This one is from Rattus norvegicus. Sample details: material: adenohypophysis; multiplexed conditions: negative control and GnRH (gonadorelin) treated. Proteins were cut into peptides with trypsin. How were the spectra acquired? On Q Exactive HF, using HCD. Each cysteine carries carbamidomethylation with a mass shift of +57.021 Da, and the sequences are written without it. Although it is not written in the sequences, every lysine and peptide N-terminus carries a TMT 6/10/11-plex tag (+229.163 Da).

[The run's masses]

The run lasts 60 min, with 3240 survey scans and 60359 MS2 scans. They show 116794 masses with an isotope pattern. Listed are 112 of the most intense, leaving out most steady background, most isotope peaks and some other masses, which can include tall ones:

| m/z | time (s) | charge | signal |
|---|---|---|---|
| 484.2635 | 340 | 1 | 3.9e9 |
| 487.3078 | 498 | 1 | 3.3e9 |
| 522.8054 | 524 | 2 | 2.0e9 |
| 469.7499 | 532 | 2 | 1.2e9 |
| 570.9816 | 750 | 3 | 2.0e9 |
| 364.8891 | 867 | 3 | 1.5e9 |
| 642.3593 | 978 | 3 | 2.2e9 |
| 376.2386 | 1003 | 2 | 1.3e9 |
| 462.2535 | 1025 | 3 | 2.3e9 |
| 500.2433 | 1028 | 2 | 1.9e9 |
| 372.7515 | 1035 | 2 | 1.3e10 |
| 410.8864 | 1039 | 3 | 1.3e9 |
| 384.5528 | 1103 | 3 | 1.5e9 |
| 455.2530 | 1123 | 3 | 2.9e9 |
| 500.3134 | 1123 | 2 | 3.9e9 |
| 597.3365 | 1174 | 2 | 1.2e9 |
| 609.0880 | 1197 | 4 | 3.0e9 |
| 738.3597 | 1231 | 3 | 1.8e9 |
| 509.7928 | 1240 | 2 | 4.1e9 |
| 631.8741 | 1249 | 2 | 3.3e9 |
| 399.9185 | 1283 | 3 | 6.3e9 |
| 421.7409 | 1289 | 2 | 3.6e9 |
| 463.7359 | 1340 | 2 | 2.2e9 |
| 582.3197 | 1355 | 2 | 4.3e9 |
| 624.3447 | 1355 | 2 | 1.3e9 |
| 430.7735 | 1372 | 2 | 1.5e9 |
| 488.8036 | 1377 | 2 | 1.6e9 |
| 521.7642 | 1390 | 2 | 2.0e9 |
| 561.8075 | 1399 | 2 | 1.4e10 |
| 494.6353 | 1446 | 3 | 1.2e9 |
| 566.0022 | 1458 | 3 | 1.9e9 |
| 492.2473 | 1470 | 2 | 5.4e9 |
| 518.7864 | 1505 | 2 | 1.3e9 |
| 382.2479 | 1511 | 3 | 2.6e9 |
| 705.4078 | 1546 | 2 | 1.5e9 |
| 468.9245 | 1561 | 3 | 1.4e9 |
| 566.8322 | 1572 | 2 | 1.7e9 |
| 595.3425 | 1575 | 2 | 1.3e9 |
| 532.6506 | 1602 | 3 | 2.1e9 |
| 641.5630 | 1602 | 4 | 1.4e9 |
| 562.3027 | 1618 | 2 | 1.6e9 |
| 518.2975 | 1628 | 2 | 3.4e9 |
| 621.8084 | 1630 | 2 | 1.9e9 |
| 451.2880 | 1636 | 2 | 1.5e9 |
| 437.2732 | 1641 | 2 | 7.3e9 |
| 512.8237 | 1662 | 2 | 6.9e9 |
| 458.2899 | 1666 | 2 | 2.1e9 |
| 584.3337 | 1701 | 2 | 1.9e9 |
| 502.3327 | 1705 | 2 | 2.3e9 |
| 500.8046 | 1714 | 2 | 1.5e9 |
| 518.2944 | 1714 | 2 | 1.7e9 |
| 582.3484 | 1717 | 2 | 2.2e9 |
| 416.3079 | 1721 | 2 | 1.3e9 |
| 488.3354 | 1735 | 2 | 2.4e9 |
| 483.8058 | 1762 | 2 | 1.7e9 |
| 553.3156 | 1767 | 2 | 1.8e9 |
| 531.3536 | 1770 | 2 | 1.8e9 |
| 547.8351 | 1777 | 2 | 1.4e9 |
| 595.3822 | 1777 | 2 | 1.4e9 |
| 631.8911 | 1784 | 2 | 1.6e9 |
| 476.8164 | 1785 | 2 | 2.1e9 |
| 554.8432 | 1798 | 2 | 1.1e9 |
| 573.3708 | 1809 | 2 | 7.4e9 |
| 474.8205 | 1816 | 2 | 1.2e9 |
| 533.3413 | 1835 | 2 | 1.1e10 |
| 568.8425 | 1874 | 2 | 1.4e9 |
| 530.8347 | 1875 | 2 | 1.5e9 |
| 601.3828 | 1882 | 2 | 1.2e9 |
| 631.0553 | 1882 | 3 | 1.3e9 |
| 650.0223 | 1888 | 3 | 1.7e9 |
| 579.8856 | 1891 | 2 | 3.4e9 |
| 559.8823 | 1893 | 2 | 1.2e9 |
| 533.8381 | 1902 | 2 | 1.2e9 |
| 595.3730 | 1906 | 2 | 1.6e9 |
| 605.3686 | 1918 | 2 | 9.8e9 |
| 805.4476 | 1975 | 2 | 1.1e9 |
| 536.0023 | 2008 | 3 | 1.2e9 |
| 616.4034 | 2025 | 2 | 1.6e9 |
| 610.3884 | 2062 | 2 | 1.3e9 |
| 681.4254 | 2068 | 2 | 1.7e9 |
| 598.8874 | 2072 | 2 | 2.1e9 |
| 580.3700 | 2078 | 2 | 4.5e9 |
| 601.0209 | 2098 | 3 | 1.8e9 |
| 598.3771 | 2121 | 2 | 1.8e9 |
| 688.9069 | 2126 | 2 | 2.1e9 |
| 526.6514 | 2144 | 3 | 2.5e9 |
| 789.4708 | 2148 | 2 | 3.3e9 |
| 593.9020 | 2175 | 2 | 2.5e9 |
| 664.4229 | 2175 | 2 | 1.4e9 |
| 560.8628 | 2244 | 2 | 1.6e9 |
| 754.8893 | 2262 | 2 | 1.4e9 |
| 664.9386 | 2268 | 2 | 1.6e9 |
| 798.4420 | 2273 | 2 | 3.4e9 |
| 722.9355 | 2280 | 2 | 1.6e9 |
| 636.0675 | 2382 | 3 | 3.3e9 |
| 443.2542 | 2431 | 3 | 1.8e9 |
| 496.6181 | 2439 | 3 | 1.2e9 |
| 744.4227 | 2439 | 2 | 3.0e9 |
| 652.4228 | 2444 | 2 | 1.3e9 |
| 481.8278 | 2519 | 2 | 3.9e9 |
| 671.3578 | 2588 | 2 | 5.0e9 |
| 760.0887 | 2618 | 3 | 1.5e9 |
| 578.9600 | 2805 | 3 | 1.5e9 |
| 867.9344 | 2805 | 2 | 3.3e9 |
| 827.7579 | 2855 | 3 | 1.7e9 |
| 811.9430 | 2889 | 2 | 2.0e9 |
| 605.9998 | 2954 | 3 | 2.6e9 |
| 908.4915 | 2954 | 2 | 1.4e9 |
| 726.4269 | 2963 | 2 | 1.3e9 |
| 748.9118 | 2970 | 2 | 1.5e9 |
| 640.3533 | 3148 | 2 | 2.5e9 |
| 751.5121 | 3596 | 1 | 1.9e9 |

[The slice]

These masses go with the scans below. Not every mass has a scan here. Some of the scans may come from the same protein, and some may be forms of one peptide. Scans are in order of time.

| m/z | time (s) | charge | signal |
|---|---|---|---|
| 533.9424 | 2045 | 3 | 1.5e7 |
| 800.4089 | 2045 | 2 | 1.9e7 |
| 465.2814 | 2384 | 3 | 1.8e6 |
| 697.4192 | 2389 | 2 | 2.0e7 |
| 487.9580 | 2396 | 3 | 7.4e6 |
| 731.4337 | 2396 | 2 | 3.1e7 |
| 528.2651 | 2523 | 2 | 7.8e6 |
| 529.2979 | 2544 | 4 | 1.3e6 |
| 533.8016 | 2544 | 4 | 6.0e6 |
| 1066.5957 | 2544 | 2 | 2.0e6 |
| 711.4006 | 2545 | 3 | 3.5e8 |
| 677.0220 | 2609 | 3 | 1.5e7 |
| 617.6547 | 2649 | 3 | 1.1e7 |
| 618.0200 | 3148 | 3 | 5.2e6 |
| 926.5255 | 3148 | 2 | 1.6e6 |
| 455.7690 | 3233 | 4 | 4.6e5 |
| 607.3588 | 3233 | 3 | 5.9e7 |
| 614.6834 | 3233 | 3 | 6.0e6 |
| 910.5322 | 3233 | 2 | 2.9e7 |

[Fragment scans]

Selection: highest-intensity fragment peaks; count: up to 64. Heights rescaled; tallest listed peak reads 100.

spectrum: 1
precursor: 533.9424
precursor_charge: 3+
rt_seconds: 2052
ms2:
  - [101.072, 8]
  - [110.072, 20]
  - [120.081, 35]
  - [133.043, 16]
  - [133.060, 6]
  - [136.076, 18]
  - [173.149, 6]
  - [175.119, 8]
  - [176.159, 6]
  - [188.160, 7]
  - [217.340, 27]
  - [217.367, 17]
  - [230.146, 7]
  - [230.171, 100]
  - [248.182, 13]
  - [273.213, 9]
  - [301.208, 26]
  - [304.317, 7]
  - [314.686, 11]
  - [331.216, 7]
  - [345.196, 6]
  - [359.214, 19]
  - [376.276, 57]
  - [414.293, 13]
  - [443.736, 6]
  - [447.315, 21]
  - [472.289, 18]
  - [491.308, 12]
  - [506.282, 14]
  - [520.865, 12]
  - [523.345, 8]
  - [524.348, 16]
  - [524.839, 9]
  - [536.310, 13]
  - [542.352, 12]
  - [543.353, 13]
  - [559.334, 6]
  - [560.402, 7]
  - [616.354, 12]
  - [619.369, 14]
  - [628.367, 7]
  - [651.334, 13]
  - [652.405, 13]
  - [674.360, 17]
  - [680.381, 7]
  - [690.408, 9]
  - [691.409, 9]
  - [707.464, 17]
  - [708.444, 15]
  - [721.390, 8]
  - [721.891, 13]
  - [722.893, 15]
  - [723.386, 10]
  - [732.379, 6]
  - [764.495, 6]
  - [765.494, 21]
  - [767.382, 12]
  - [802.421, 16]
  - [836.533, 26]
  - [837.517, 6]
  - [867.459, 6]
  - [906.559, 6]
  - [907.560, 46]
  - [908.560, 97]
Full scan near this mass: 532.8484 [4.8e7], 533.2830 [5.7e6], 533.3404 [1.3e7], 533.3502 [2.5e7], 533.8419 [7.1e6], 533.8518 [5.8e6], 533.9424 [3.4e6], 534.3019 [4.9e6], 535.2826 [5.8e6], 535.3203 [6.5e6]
Rank 1: ESLDQFDCK (0.99)
What each peak is: {"Imm-Q": 101.072, "Imm-F": 120.081, "Imm-C(cam)": 133.043, "cleaved tag": 230.171, "a1+": 331.216, "b1+": 359.214, "y1+": 376.276, "y2+": 536.310, "b3+": 559.334, "y3+": 651.334, "b4+": 674.360, "b5+": 802.421}

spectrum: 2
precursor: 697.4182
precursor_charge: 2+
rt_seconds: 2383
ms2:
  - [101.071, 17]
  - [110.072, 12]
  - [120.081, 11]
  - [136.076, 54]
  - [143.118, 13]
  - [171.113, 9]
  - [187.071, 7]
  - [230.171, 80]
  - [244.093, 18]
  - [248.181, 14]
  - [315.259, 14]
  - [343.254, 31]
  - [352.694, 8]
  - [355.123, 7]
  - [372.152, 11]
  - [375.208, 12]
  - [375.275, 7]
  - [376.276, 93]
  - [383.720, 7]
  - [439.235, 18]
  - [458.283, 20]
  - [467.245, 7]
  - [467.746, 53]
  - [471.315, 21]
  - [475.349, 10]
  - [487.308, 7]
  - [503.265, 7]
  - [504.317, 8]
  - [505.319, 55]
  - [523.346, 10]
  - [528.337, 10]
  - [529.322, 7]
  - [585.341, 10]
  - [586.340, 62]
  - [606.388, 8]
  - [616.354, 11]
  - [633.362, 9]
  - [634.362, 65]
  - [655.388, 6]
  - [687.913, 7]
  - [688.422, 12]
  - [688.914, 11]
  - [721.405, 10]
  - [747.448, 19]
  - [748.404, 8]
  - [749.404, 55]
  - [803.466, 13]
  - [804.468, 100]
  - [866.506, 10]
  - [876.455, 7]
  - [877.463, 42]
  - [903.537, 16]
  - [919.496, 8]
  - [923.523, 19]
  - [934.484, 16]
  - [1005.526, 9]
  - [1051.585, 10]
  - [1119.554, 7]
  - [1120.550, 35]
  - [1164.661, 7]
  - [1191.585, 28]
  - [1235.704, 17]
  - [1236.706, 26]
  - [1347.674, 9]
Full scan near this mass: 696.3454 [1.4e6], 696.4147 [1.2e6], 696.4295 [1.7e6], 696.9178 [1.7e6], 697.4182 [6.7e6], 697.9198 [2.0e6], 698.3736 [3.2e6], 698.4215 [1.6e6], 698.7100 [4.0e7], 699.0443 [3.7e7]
Rank 1: LQGPYMVK (0.99)
What each peak is: {"Imm-Q": 101.071, "Imm-Y": 136.076, "cleaved tag": 230.171, "a1+": 315.259, "b1+": 343.254, "y1+": 376.276, "b2+": 471.315, "y2+": 475.349, "b3+": 528.337, "y3+": 606.388, "prec-H2O++": 688.422, "prec-NH3++": 688.914, "y5+": 866.506, "b6+": 919.496, "y6+": 923.523, "y7+": 1051.585}

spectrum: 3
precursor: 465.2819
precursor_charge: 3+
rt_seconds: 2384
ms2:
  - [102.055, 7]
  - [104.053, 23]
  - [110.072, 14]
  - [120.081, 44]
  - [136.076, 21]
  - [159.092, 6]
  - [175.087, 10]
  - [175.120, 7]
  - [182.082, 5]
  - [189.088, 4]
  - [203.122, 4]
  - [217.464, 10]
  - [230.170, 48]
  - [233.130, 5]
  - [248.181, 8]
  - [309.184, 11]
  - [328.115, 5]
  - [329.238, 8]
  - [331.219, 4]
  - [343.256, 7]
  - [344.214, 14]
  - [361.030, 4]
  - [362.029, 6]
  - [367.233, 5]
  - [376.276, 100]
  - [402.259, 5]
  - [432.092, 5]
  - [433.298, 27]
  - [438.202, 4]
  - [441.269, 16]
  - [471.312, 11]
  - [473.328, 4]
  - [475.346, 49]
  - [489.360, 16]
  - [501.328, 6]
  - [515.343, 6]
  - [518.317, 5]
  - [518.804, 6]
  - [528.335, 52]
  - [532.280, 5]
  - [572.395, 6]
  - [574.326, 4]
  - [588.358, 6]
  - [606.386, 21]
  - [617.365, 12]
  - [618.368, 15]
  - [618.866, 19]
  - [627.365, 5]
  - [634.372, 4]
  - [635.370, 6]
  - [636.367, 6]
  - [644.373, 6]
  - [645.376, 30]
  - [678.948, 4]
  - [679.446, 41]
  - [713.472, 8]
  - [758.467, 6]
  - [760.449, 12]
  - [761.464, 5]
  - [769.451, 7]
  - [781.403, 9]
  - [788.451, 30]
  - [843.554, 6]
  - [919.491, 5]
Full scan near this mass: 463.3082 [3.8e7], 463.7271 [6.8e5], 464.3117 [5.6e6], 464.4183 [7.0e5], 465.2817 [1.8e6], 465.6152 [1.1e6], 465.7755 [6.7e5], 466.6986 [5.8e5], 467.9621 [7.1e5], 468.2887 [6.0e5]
The same neutral mass as scan 2, in a different charge state and at about the same time. Recurring here: that scan's b1+, b2+, b3+, b6+, y1+, y2+ and y3+.
Rank 1: LQGPYMVK (0.99)
What each peak is: {"Imm-M": 104.053, "Imm-Y": 136.076, "cleaved tag": 230.170, "b1+": 343.256, "y1+": 376.276, "b2+": 471.312, "y2+": 475.346, "b3+": 528.335, "y3+": 606.386, "y4+": 769.451, "b5+": 788.451, "b6+": 919.491}

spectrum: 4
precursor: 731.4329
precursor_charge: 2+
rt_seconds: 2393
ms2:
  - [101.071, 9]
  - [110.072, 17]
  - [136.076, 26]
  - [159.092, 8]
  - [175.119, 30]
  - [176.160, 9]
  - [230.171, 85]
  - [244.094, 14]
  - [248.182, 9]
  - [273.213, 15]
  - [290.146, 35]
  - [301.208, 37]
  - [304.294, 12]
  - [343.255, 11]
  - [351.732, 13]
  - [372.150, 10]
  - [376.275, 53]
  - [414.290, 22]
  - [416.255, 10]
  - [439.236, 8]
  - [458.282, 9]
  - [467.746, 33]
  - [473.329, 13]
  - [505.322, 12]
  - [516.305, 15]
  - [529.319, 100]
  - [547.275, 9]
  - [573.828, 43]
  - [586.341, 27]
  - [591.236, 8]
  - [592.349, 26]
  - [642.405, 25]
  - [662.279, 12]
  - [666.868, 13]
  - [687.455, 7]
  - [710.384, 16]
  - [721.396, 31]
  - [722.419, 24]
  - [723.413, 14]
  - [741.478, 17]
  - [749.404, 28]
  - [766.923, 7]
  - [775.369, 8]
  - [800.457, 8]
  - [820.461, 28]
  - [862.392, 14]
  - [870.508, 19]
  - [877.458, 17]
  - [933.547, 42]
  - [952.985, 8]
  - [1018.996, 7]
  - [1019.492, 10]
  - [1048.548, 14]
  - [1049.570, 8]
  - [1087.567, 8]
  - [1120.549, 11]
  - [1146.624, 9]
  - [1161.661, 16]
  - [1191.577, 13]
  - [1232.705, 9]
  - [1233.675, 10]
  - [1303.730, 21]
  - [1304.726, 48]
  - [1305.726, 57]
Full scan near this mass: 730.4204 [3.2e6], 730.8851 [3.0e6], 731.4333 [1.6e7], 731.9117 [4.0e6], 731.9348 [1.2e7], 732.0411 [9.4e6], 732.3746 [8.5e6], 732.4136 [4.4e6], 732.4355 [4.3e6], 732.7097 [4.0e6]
Rank 1: ALDIVESEK (0.99)
What each peak is: {"cleaved tag": 230.171, "a1+": 273.213, "b1+": 301.208, "y1+": 376.275, "b2+": 414.290, "y2+": 505.322, "b3+": 529.319, "y3+": 592.349, "b4+": 642.405, "y4+": 721.396, "prec-H2O++": 722.419, "b5+": 741.478, "y5+": 820.461, "b6+": 870.508, "y6+": 933.547, "y8+": 1161.661}

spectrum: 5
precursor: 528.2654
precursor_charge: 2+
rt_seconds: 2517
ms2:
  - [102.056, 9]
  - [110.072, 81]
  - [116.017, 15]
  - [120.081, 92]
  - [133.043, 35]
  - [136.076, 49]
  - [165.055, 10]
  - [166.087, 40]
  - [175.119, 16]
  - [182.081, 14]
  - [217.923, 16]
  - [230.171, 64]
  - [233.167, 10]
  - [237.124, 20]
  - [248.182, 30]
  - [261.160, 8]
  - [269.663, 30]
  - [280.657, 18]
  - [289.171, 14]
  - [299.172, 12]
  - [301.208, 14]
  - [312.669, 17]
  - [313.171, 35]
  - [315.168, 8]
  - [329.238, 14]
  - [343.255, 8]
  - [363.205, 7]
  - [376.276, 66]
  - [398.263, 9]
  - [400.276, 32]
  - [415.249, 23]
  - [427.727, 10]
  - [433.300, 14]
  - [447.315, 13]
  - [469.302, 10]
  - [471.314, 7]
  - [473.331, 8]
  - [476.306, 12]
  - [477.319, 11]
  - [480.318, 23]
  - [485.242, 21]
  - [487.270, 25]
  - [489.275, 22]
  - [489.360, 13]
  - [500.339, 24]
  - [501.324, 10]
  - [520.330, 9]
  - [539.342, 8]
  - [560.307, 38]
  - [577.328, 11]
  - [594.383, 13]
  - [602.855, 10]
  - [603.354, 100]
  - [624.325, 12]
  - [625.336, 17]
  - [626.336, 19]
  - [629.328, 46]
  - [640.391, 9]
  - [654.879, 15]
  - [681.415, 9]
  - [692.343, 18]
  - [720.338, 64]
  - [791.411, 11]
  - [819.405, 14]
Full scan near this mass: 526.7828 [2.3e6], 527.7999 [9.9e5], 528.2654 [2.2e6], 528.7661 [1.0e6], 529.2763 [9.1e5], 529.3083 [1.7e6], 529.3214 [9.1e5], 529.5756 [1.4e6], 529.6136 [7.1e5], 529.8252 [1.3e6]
Rank 1: AVCCVAF (0.98)
What each peak is: {"Imm-F": 120.081, "Imm-C(cam)": 133.043, "y1+": 166.087, "cleaved tag": 230.171, "y2+": 237.124, "b1+": 301.208, "b2+": 400.276, "b3+": 560.307, "a4+": 692.343, "b4+": 720.338, "a5+": 791.411, "b5+": 819.405}

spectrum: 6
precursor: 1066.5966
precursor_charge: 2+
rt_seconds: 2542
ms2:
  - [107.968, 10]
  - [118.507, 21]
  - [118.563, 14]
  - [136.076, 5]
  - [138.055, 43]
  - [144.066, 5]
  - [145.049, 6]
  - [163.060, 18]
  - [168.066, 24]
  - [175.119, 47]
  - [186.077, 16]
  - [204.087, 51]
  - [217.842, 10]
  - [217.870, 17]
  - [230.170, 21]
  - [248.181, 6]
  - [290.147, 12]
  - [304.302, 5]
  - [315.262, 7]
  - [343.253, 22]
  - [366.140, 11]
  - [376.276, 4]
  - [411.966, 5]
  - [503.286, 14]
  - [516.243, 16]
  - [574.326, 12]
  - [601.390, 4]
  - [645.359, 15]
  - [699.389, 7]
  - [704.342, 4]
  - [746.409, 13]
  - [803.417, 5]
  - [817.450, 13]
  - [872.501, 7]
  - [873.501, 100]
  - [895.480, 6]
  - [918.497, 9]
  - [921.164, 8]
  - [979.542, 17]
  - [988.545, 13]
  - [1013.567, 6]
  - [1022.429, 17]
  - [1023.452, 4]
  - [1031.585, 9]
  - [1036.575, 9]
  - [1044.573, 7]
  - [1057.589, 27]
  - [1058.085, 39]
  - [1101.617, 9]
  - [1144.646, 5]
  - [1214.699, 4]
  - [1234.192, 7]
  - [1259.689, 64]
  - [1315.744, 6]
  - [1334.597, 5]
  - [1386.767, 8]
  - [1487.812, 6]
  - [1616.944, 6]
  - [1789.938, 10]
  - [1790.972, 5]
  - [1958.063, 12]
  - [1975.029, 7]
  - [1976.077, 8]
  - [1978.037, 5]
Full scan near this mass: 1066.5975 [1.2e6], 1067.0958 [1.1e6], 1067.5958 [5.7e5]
Rank 1: LCAATATILDKPEDR (0.99)
What each peak is: {"y1+": 175.119, "cleaved tag": 230.170, "y2+": 290.147, "a1+": 315.262, "b1+": 343.253, "b2+": 503.286, "y4+": 516.243, "b3+": 574.326, "b4+": 645.359, "internal DKPE": 699.389, "b5+": 746.409, "b6+": 817.450, "y5+": 873.501, "y14++": 895.480, "b7+": 918.497, "b14++": 979.542, "y6+": 988.545, "b8-H2O+": 1013.567, "b8+": 1031.585, "prec-H2O++": 1057.589, "prec-NH3++": 1058.085, "y7+": 1101.617, "b9+": 1144.646, "y8+": 1214.699, "b10+": 1259.689, "y9+": 1315.744, "y10+": 1386.767, "y11+": 1487.812, "b11+": 1616.944, "y14+": 1789.938, "b14+": 1958.063}

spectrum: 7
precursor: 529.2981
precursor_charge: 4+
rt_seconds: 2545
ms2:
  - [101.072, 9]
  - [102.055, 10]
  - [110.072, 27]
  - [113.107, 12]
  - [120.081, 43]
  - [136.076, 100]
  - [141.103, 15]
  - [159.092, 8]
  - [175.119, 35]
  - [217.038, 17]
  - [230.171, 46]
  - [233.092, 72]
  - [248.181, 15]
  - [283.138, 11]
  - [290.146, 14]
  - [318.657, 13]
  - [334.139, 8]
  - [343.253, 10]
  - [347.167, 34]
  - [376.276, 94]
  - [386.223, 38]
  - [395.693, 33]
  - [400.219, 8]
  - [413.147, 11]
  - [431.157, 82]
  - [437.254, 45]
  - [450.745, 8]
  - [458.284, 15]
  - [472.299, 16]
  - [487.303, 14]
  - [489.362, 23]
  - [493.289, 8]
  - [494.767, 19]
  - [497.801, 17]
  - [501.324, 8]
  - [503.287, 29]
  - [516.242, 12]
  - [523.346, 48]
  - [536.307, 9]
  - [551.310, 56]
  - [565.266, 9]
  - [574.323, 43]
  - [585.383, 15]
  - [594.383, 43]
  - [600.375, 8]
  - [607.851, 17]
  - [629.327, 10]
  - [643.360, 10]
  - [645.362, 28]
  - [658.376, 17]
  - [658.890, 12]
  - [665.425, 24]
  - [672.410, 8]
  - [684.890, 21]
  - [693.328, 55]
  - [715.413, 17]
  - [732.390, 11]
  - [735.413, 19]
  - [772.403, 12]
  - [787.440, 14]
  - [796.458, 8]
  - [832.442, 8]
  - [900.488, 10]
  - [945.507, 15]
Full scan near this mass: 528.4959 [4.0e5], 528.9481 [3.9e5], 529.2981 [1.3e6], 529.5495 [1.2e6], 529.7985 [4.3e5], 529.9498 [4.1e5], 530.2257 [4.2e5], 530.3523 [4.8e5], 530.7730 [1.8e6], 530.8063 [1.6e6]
Relative to scan 6, the neutral mass is about 18.02 Da lighter. Recurring here: scan 6's b1+, b2+, b3+, b4+, y1+, y2+ and y4+. Moved by the same mass: that scan's b7+ to 900.488.
Rank 1: LCAAT(-h2o)ATILDKPEDR (0.55); LCAATAT(-h2o)ILDKPEDR (0.20)
Same sequence; the site is what is uncertain.
What each peak is for the leading candidate: {"Imm-E": 102.055, "y1+": 175.119, "cleaved tag": 230.171, "y2+": 290.146, "b1+": 343.253, "y5++": 437.254, "y6++": 494.767, "b2+": 503.287, "y4+": 516.242, "y7++": 551.310, "b3+": 574.323, "y8++": 607.851, "b4+": 645.362, "y9++": 658.376, "y10-H2O++": 684.890, "y11++": 735.413, "b7+": 900.488}

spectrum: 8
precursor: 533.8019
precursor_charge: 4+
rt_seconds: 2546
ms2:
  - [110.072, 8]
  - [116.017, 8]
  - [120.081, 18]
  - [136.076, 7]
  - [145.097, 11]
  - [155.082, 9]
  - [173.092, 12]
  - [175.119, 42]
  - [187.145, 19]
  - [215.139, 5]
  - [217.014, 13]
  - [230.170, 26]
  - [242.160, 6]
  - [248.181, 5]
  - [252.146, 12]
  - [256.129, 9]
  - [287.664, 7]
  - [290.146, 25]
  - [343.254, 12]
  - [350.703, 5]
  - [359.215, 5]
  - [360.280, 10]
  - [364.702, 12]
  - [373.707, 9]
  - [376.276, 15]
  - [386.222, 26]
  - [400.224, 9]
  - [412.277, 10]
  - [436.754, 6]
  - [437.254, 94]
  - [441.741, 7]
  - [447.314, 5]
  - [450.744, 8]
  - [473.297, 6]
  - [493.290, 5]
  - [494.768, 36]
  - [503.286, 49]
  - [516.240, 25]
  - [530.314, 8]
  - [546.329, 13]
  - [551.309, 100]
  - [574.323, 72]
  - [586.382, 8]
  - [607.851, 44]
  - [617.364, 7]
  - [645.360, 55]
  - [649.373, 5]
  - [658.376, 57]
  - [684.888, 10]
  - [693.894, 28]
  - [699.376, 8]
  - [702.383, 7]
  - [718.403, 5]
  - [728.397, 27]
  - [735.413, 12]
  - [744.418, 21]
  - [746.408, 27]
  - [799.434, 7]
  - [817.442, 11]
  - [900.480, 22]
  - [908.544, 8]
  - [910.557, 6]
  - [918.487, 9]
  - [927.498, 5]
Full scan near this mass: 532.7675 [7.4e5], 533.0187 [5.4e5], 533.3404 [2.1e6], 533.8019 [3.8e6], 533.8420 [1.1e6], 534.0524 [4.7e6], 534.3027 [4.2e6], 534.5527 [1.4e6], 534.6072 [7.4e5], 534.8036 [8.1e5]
Same neutral mass as scan 6, in a different charge state and at about the same time. Recurring here: that scan's b3+, b4+, b5+, b6+, b7+, y1+, y2+ and y4+.
Rank 1: LCAATATILDKPEDR (0.99)
What each peak is: {"internal AT-CO": 145.097, "internal AT-H2O": 155.082, "internal AT": 173.092, "y1+": 175.119, "internal TI-CO": 187.145, "internal TI": 215.139, "cleaved tag": 230.170, "y2+": 290.146, "b1+": 343.254, "y5++": 437.254, "y6++": 494.768, "b2+": 503.286, "y4+": 516.240, "a3+": 546.329, "y7++": 551.309, "b3+": 574.323, "y8++": 607.851, "a4+": 617.364, "b4+": 645.360, "y9-H2O++": 649.373, "y9++": 658.376, "y10-H2O++": 684.888, "y10++": 693.894, "b5-H2O+": 728.397, "y11-H2O++": 735.413, "y11++": 744.418, "b5+": 746.408, "b6-H2O+": 799.434, "b6+": 817.442, "b7-H2O+": 900.480, "b7+": 918.487}

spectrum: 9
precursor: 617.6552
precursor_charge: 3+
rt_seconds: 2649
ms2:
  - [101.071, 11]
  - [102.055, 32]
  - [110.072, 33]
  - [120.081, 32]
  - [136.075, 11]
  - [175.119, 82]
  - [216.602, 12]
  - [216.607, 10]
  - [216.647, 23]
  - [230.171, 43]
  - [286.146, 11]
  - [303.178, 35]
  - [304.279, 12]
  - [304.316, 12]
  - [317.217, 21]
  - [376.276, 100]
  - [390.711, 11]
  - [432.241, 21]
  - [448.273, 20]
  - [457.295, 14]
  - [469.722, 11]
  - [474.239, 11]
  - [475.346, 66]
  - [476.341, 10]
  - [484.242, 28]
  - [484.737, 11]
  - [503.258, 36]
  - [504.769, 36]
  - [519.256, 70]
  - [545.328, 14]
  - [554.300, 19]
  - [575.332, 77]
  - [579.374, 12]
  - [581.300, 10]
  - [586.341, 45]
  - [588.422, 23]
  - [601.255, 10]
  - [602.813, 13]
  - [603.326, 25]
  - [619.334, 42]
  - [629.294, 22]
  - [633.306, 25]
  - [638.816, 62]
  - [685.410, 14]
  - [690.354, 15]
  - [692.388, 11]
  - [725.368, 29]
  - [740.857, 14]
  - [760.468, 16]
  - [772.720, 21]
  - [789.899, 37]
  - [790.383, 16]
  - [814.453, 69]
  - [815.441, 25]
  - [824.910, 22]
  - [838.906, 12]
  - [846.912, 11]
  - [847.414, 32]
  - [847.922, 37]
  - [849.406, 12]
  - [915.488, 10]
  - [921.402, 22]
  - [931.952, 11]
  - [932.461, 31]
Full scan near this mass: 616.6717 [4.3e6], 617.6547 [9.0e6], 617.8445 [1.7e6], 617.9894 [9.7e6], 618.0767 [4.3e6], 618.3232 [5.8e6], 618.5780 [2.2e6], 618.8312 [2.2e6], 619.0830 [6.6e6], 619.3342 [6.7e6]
Rank 1: VQEVEVPEDFGPVR and a sodium ion in place of a proton (+21.982 Da), position not fixed by the fragments (0.90)
What each peak is: {"Imm-Q": 101.071, "Imm-E": 102.055, "Imm-F": 120.081, "y1+": 175.119, "cleaved tag": 230.171, "b2+": 457.295, "y8++": 469.722, "y9++": 519.256, "y5+": 575.332, "b3+": 586.341, "y11++": 633.306, "b4+": 685.410, "y6+": 690.354, "b5+": 814.453, "y8-NH3+": 921.402}

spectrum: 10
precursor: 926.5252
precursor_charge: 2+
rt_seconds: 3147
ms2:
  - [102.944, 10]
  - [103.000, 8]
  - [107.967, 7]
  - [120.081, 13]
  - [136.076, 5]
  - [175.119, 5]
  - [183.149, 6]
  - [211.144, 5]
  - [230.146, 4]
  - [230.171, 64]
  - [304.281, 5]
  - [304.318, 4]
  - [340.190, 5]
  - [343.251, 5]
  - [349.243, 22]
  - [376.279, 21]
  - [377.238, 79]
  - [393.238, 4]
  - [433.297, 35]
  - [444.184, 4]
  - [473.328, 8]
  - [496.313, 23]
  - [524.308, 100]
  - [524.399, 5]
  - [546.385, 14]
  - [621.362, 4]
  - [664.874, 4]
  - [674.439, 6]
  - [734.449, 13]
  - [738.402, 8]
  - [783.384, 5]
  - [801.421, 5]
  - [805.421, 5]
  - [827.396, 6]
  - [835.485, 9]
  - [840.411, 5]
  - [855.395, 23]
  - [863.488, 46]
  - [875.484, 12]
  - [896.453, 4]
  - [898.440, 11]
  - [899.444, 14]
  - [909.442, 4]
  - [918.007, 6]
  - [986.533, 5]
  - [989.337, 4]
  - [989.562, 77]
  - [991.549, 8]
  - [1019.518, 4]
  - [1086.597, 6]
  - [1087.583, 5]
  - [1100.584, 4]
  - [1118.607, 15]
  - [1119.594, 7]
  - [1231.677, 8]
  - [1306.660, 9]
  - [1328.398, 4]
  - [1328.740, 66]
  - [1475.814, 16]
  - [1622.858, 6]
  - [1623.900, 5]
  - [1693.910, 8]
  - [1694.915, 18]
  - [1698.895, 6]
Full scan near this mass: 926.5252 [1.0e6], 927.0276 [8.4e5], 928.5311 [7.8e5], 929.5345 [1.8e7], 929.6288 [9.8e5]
Rank 1: FFPLEPW(diox)QIGK (0.90)
What each peak is: {"Imm-F": 120.081, "internal PL-CO": 183.149, "internal PL": 211.144, "cleaved tag": 230.171, "internal PLE": 340.190, "a1+": 349.243, "y1+": 376.279, "b1+": 377.238, "y2+": 433.297, "a2+": 496.313, "b2+": 524.308, "y3+": 546.385, "b3+": 621.362, "y9++": 664.874, "y4+": 674.439, "b4+": 734.449, "y10++": 738.402, "b5+": 863.488, "y5-NH3+": 875.484, "prec-NH3++": 918.007, "y6+": 989.562, "y7-H2O+": 1100.584, "y7+": 1118.607, "y8+": 1231.677, "b8+": 1306.660, "y9+": 1328.740, "y10+": 1475.814}

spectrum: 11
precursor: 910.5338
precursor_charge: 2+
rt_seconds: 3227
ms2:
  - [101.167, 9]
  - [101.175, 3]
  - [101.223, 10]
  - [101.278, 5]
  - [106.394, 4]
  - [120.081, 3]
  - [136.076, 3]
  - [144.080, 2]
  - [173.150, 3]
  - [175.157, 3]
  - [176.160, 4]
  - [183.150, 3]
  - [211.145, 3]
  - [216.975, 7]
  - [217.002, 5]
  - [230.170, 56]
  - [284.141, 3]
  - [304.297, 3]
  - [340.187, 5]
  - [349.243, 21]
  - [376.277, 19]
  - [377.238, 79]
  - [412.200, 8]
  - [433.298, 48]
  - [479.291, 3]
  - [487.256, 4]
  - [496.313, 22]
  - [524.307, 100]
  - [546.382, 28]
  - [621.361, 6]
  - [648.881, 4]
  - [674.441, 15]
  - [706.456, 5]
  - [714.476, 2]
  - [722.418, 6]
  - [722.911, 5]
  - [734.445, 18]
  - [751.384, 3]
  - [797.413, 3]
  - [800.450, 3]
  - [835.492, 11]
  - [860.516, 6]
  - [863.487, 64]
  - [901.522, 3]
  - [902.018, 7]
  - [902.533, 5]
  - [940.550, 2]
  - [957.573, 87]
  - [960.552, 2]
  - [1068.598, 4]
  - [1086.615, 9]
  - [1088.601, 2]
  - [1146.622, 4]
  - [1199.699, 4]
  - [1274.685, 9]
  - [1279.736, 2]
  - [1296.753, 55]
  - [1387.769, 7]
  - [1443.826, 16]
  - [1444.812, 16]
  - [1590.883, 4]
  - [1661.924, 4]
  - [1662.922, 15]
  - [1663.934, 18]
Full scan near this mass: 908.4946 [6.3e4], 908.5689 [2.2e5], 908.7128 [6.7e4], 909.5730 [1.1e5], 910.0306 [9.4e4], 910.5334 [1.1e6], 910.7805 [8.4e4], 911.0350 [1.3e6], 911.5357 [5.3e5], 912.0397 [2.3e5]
Against scan 10, the neutral mass is about 31.98 Da lighter. Recurring here: that scan's b2+, b3+, b4+, b5+, y1+, y2+, y3+ and y4+. Shifted by that mass: scan 10's b8+ to 1274.685, y6+ to 957.573, y7+ to 1086.615, y8+ to 1199.699, y9+ to 1296.753.
Rank 1: FFPLEPWQIGK (0.99)
What each peak is: {"Imm-F": 120.081, "internal PL-CO": 183.150, "internal PL": 211.145, "cleaved tag": 230.170, "internal PW": 284.141, "internal PLE": 340.187, "a1+": 349.243, "y1+": 376.277, "b1+": 377.238, "internal PWQ": 412.200, "y2+": 433.298, "y6++": 479.291, "internal FPLE": 487.256, "a2+": 496.313, "b2+": 524.307, "y3+": 546.382, "b3+": 621.361, "y9++": 648.881, "y4+": 674.441, "y10++": 722.418, "b4+": 734.445, "internal PLEPWQ": 751.384, "a5+": 835.492, "y5+": 860.516, "b5+": 863.487, "prec-H2O++": 901.522, "prec-NH3++": 902.018, "y6-NH3+": 940.550, "y6+": 957.573, "y7-H2O+": 1068.598, "y7+": 1086.615, "b7+": 1146.622, "y8+": 1199.699, "b8+": 1274.685, "y9-NH3+": 1279.736, "y9+": 1296.753, "b9+": 1387.769, "y10+": 1443.826}

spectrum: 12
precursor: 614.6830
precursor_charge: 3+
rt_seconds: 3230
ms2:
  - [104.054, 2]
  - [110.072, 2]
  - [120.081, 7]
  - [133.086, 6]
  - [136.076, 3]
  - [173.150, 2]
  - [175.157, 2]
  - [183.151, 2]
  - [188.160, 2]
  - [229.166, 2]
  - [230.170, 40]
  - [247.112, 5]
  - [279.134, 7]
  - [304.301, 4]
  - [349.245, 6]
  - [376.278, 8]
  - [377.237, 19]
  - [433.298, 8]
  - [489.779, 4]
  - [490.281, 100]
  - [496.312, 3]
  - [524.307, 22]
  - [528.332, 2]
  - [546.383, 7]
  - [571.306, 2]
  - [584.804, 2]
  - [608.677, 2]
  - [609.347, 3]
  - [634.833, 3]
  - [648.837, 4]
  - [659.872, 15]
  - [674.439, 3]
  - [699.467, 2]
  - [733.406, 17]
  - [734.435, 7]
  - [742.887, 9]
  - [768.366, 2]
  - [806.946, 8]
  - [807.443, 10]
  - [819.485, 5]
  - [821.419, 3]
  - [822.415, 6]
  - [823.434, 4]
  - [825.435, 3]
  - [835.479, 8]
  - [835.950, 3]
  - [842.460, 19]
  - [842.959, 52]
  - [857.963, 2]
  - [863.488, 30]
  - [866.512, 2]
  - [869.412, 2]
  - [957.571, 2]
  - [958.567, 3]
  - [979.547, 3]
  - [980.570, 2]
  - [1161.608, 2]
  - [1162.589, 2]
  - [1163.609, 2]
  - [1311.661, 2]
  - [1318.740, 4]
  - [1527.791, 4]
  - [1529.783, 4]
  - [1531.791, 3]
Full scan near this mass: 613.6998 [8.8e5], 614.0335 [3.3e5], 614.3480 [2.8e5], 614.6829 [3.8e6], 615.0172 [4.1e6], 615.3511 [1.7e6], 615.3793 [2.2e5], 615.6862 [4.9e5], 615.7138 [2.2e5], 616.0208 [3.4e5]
Rank 1: unidentified

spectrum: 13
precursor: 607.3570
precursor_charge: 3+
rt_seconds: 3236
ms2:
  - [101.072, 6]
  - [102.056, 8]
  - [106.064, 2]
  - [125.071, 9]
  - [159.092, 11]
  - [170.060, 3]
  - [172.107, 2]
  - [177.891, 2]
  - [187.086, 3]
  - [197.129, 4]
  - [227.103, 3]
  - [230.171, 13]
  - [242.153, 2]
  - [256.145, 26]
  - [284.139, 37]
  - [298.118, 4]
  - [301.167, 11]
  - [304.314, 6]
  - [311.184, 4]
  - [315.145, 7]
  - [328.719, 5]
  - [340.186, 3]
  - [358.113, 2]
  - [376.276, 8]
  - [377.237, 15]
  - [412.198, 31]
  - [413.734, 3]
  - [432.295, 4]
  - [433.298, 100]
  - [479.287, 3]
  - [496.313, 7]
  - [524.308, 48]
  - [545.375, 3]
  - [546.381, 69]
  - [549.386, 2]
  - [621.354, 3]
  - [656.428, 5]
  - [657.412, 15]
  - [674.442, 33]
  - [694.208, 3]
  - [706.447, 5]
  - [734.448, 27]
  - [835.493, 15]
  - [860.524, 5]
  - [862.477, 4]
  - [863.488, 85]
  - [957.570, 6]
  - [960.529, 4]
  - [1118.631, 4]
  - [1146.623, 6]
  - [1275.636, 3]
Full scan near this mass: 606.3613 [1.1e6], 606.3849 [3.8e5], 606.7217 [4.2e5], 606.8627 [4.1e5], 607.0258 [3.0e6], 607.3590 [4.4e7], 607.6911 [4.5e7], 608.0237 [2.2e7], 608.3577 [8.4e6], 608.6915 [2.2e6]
The same neutral mass as scan 11, at another charge and at about the same time. Shared peaks include that scan's b7+, y1+, y2+, y3+, y4+, y5+, y6+ and y6++.
Rank 1: FFPLEPWQIGK (0.99)
What each peak is: {"Imm-Q": 101.072, "Imm-E": 102.056, "Imm-W": 159.092, "internal EP": 227.103, "cleaved tag": 230.171, "internal PW-CO": 256.145, "internal PW": 284.139, "internal WQ": 315.145, "internal PLE": 340.186, "y1+": 376.276, "b1+": 377.237, "internal PWQ": 412.198, "y2+": 433.298, "y6++": 479.287, "a2+": 496.313, "b2+": 524.308, "y3+": 546.381, "b3+": 621.354, "y4-H2O+": 656.428, "y4-NH3+": 657.412, "y4+": 674.442, "a4+": 706.447, "b4+": 734.448, "a5+": 835.493, "y5+": 860.524, "b5+": 863.488, "y6+": 957.570, "b6+": 960.529, "a7+": 1118.631, "b7+": 1146.623}

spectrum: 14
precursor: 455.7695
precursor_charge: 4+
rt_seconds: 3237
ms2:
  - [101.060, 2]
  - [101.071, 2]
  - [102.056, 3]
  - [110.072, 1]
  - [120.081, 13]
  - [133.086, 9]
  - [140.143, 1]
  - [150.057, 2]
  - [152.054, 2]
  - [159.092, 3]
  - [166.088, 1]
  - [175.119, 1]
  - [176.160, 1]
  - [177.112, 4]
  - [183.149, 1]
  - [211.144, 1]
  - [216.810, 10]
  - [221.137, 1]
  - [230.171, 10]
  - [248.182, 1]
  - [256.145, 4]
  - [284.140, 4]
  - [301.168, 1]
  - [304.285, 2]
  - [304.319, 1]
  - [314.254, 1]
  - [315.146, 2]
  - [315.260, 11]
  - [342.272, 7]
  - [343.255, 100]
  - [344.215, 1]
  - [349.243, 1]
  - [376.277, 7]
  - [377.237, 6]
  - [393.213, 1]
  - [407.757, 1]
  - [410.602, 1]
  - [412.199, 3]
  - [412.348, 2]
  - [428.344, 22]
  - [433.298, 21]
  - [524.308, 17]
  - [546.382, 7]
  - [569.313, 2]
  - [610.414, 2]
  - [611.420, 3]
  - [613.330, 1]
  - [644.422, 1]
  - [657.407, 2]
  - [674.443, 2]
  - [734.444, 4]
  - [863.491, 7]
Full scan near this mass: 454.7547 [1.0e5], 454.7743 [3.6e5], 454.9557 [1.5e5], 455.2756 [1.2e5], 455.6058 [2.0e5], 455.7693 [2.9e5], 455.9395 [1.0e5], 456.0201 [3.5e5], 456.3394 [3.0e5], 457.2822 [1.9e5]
Same neutral mass as scan 13, in a different charge state and at about the same time. Recurring here: scan 13's b1+, b2+, b4+, b5+, y1+, y2+, y3+ and y4+.
Rank 1: FFPLEPWQIGK (0.99)
What each peak is: {"Imm-Q": 101.071, "Imm-E": 102.056, "Imm-F": 120.081, "Imm-W": 159.092, "cleaved tag": 230.171, "a1+": 349.243, "y1+": 376.277, "b1+": 377.237, "internal PWQ": 412.199, "y2+": 433.298, "b2+": 524.308, "y3+": 546.382, "y4-NH3+": 657.407, "y4+": 674.443, "b4+": 734.444, "b5+": 863.491}

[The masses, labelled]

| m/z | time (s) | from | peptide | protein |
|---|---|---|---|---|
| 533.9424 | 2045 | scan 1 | ESLDQFDCK | Xpo5 |
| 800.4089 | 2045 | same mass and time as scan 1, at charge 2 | ESLDQFDCK | Xpo5 |
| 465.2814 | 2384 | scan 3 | LQGPYMVK | Elp3 |
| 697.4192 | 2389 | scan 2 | LQGPYMVK | Elp3 |
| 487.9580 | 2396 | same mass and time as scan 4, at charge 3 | ALDIVESEK | Xpo5 |
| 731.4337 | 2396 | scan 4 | ALDIVESEK | Xpo5 |
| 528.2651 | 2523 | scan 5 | AVCCVAF | Eml2 |
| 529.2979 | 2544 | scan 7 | LCAAT(-h2o)ATILDKPEDR (uncertain) | Ddt, if the peptide is right |
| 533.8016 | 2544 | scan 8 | LCAATATILDKPEDR | Ddt |
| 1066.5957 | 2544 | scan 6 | LCAATATILDKPEDR | Ddt |
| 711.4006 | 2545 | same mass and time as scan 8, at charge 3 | LCAATATILDKPEDR | Ddt |
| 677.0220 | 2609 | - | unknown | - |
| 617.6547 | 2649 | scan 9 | VQEVEVPEDFGPVR with a sodium ion in place of a proton (+21.982 Da); the site is not settled | Eml2 |
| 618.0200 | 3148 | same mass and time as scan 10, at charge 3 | FFPLEPW(diox)QIGK | Ddt |
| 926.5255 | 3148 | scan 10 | FFPLEPW(diox)QIGK | Ddt |
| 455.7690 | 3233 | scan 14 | FFPLEPWQIGK | Ddt |
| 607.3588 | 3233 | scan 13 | FFPLEPWQIGK | Ddt |
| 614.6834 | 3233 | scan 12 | unknown | - |
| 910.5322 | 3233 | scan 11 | FFPLEPWQIGK | Ddt |

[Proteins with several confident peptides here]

- Scans 1 and 4: 2 peptides of Exportin-5 (Xpo5, A0A8I6AKL8). These scans cover residues 819-827 and 1141-1149 of its 1221 residues.
- Scans 5 and 9: 2 peptides of Echinoderm microtubule-associated protein-like 2 (Eml2, Q6P6T4). These scans cover residues 161-167 and 328-341 of its 649 residues.
- Scans 6, 8, 10, 11, 13 and 14: 2 peptides of D-dopachrome decarboxylase (Ddt, P80254). These scans cover residues 23-37 and 100-110 of its 118 residues. Scan 7 may belong here too.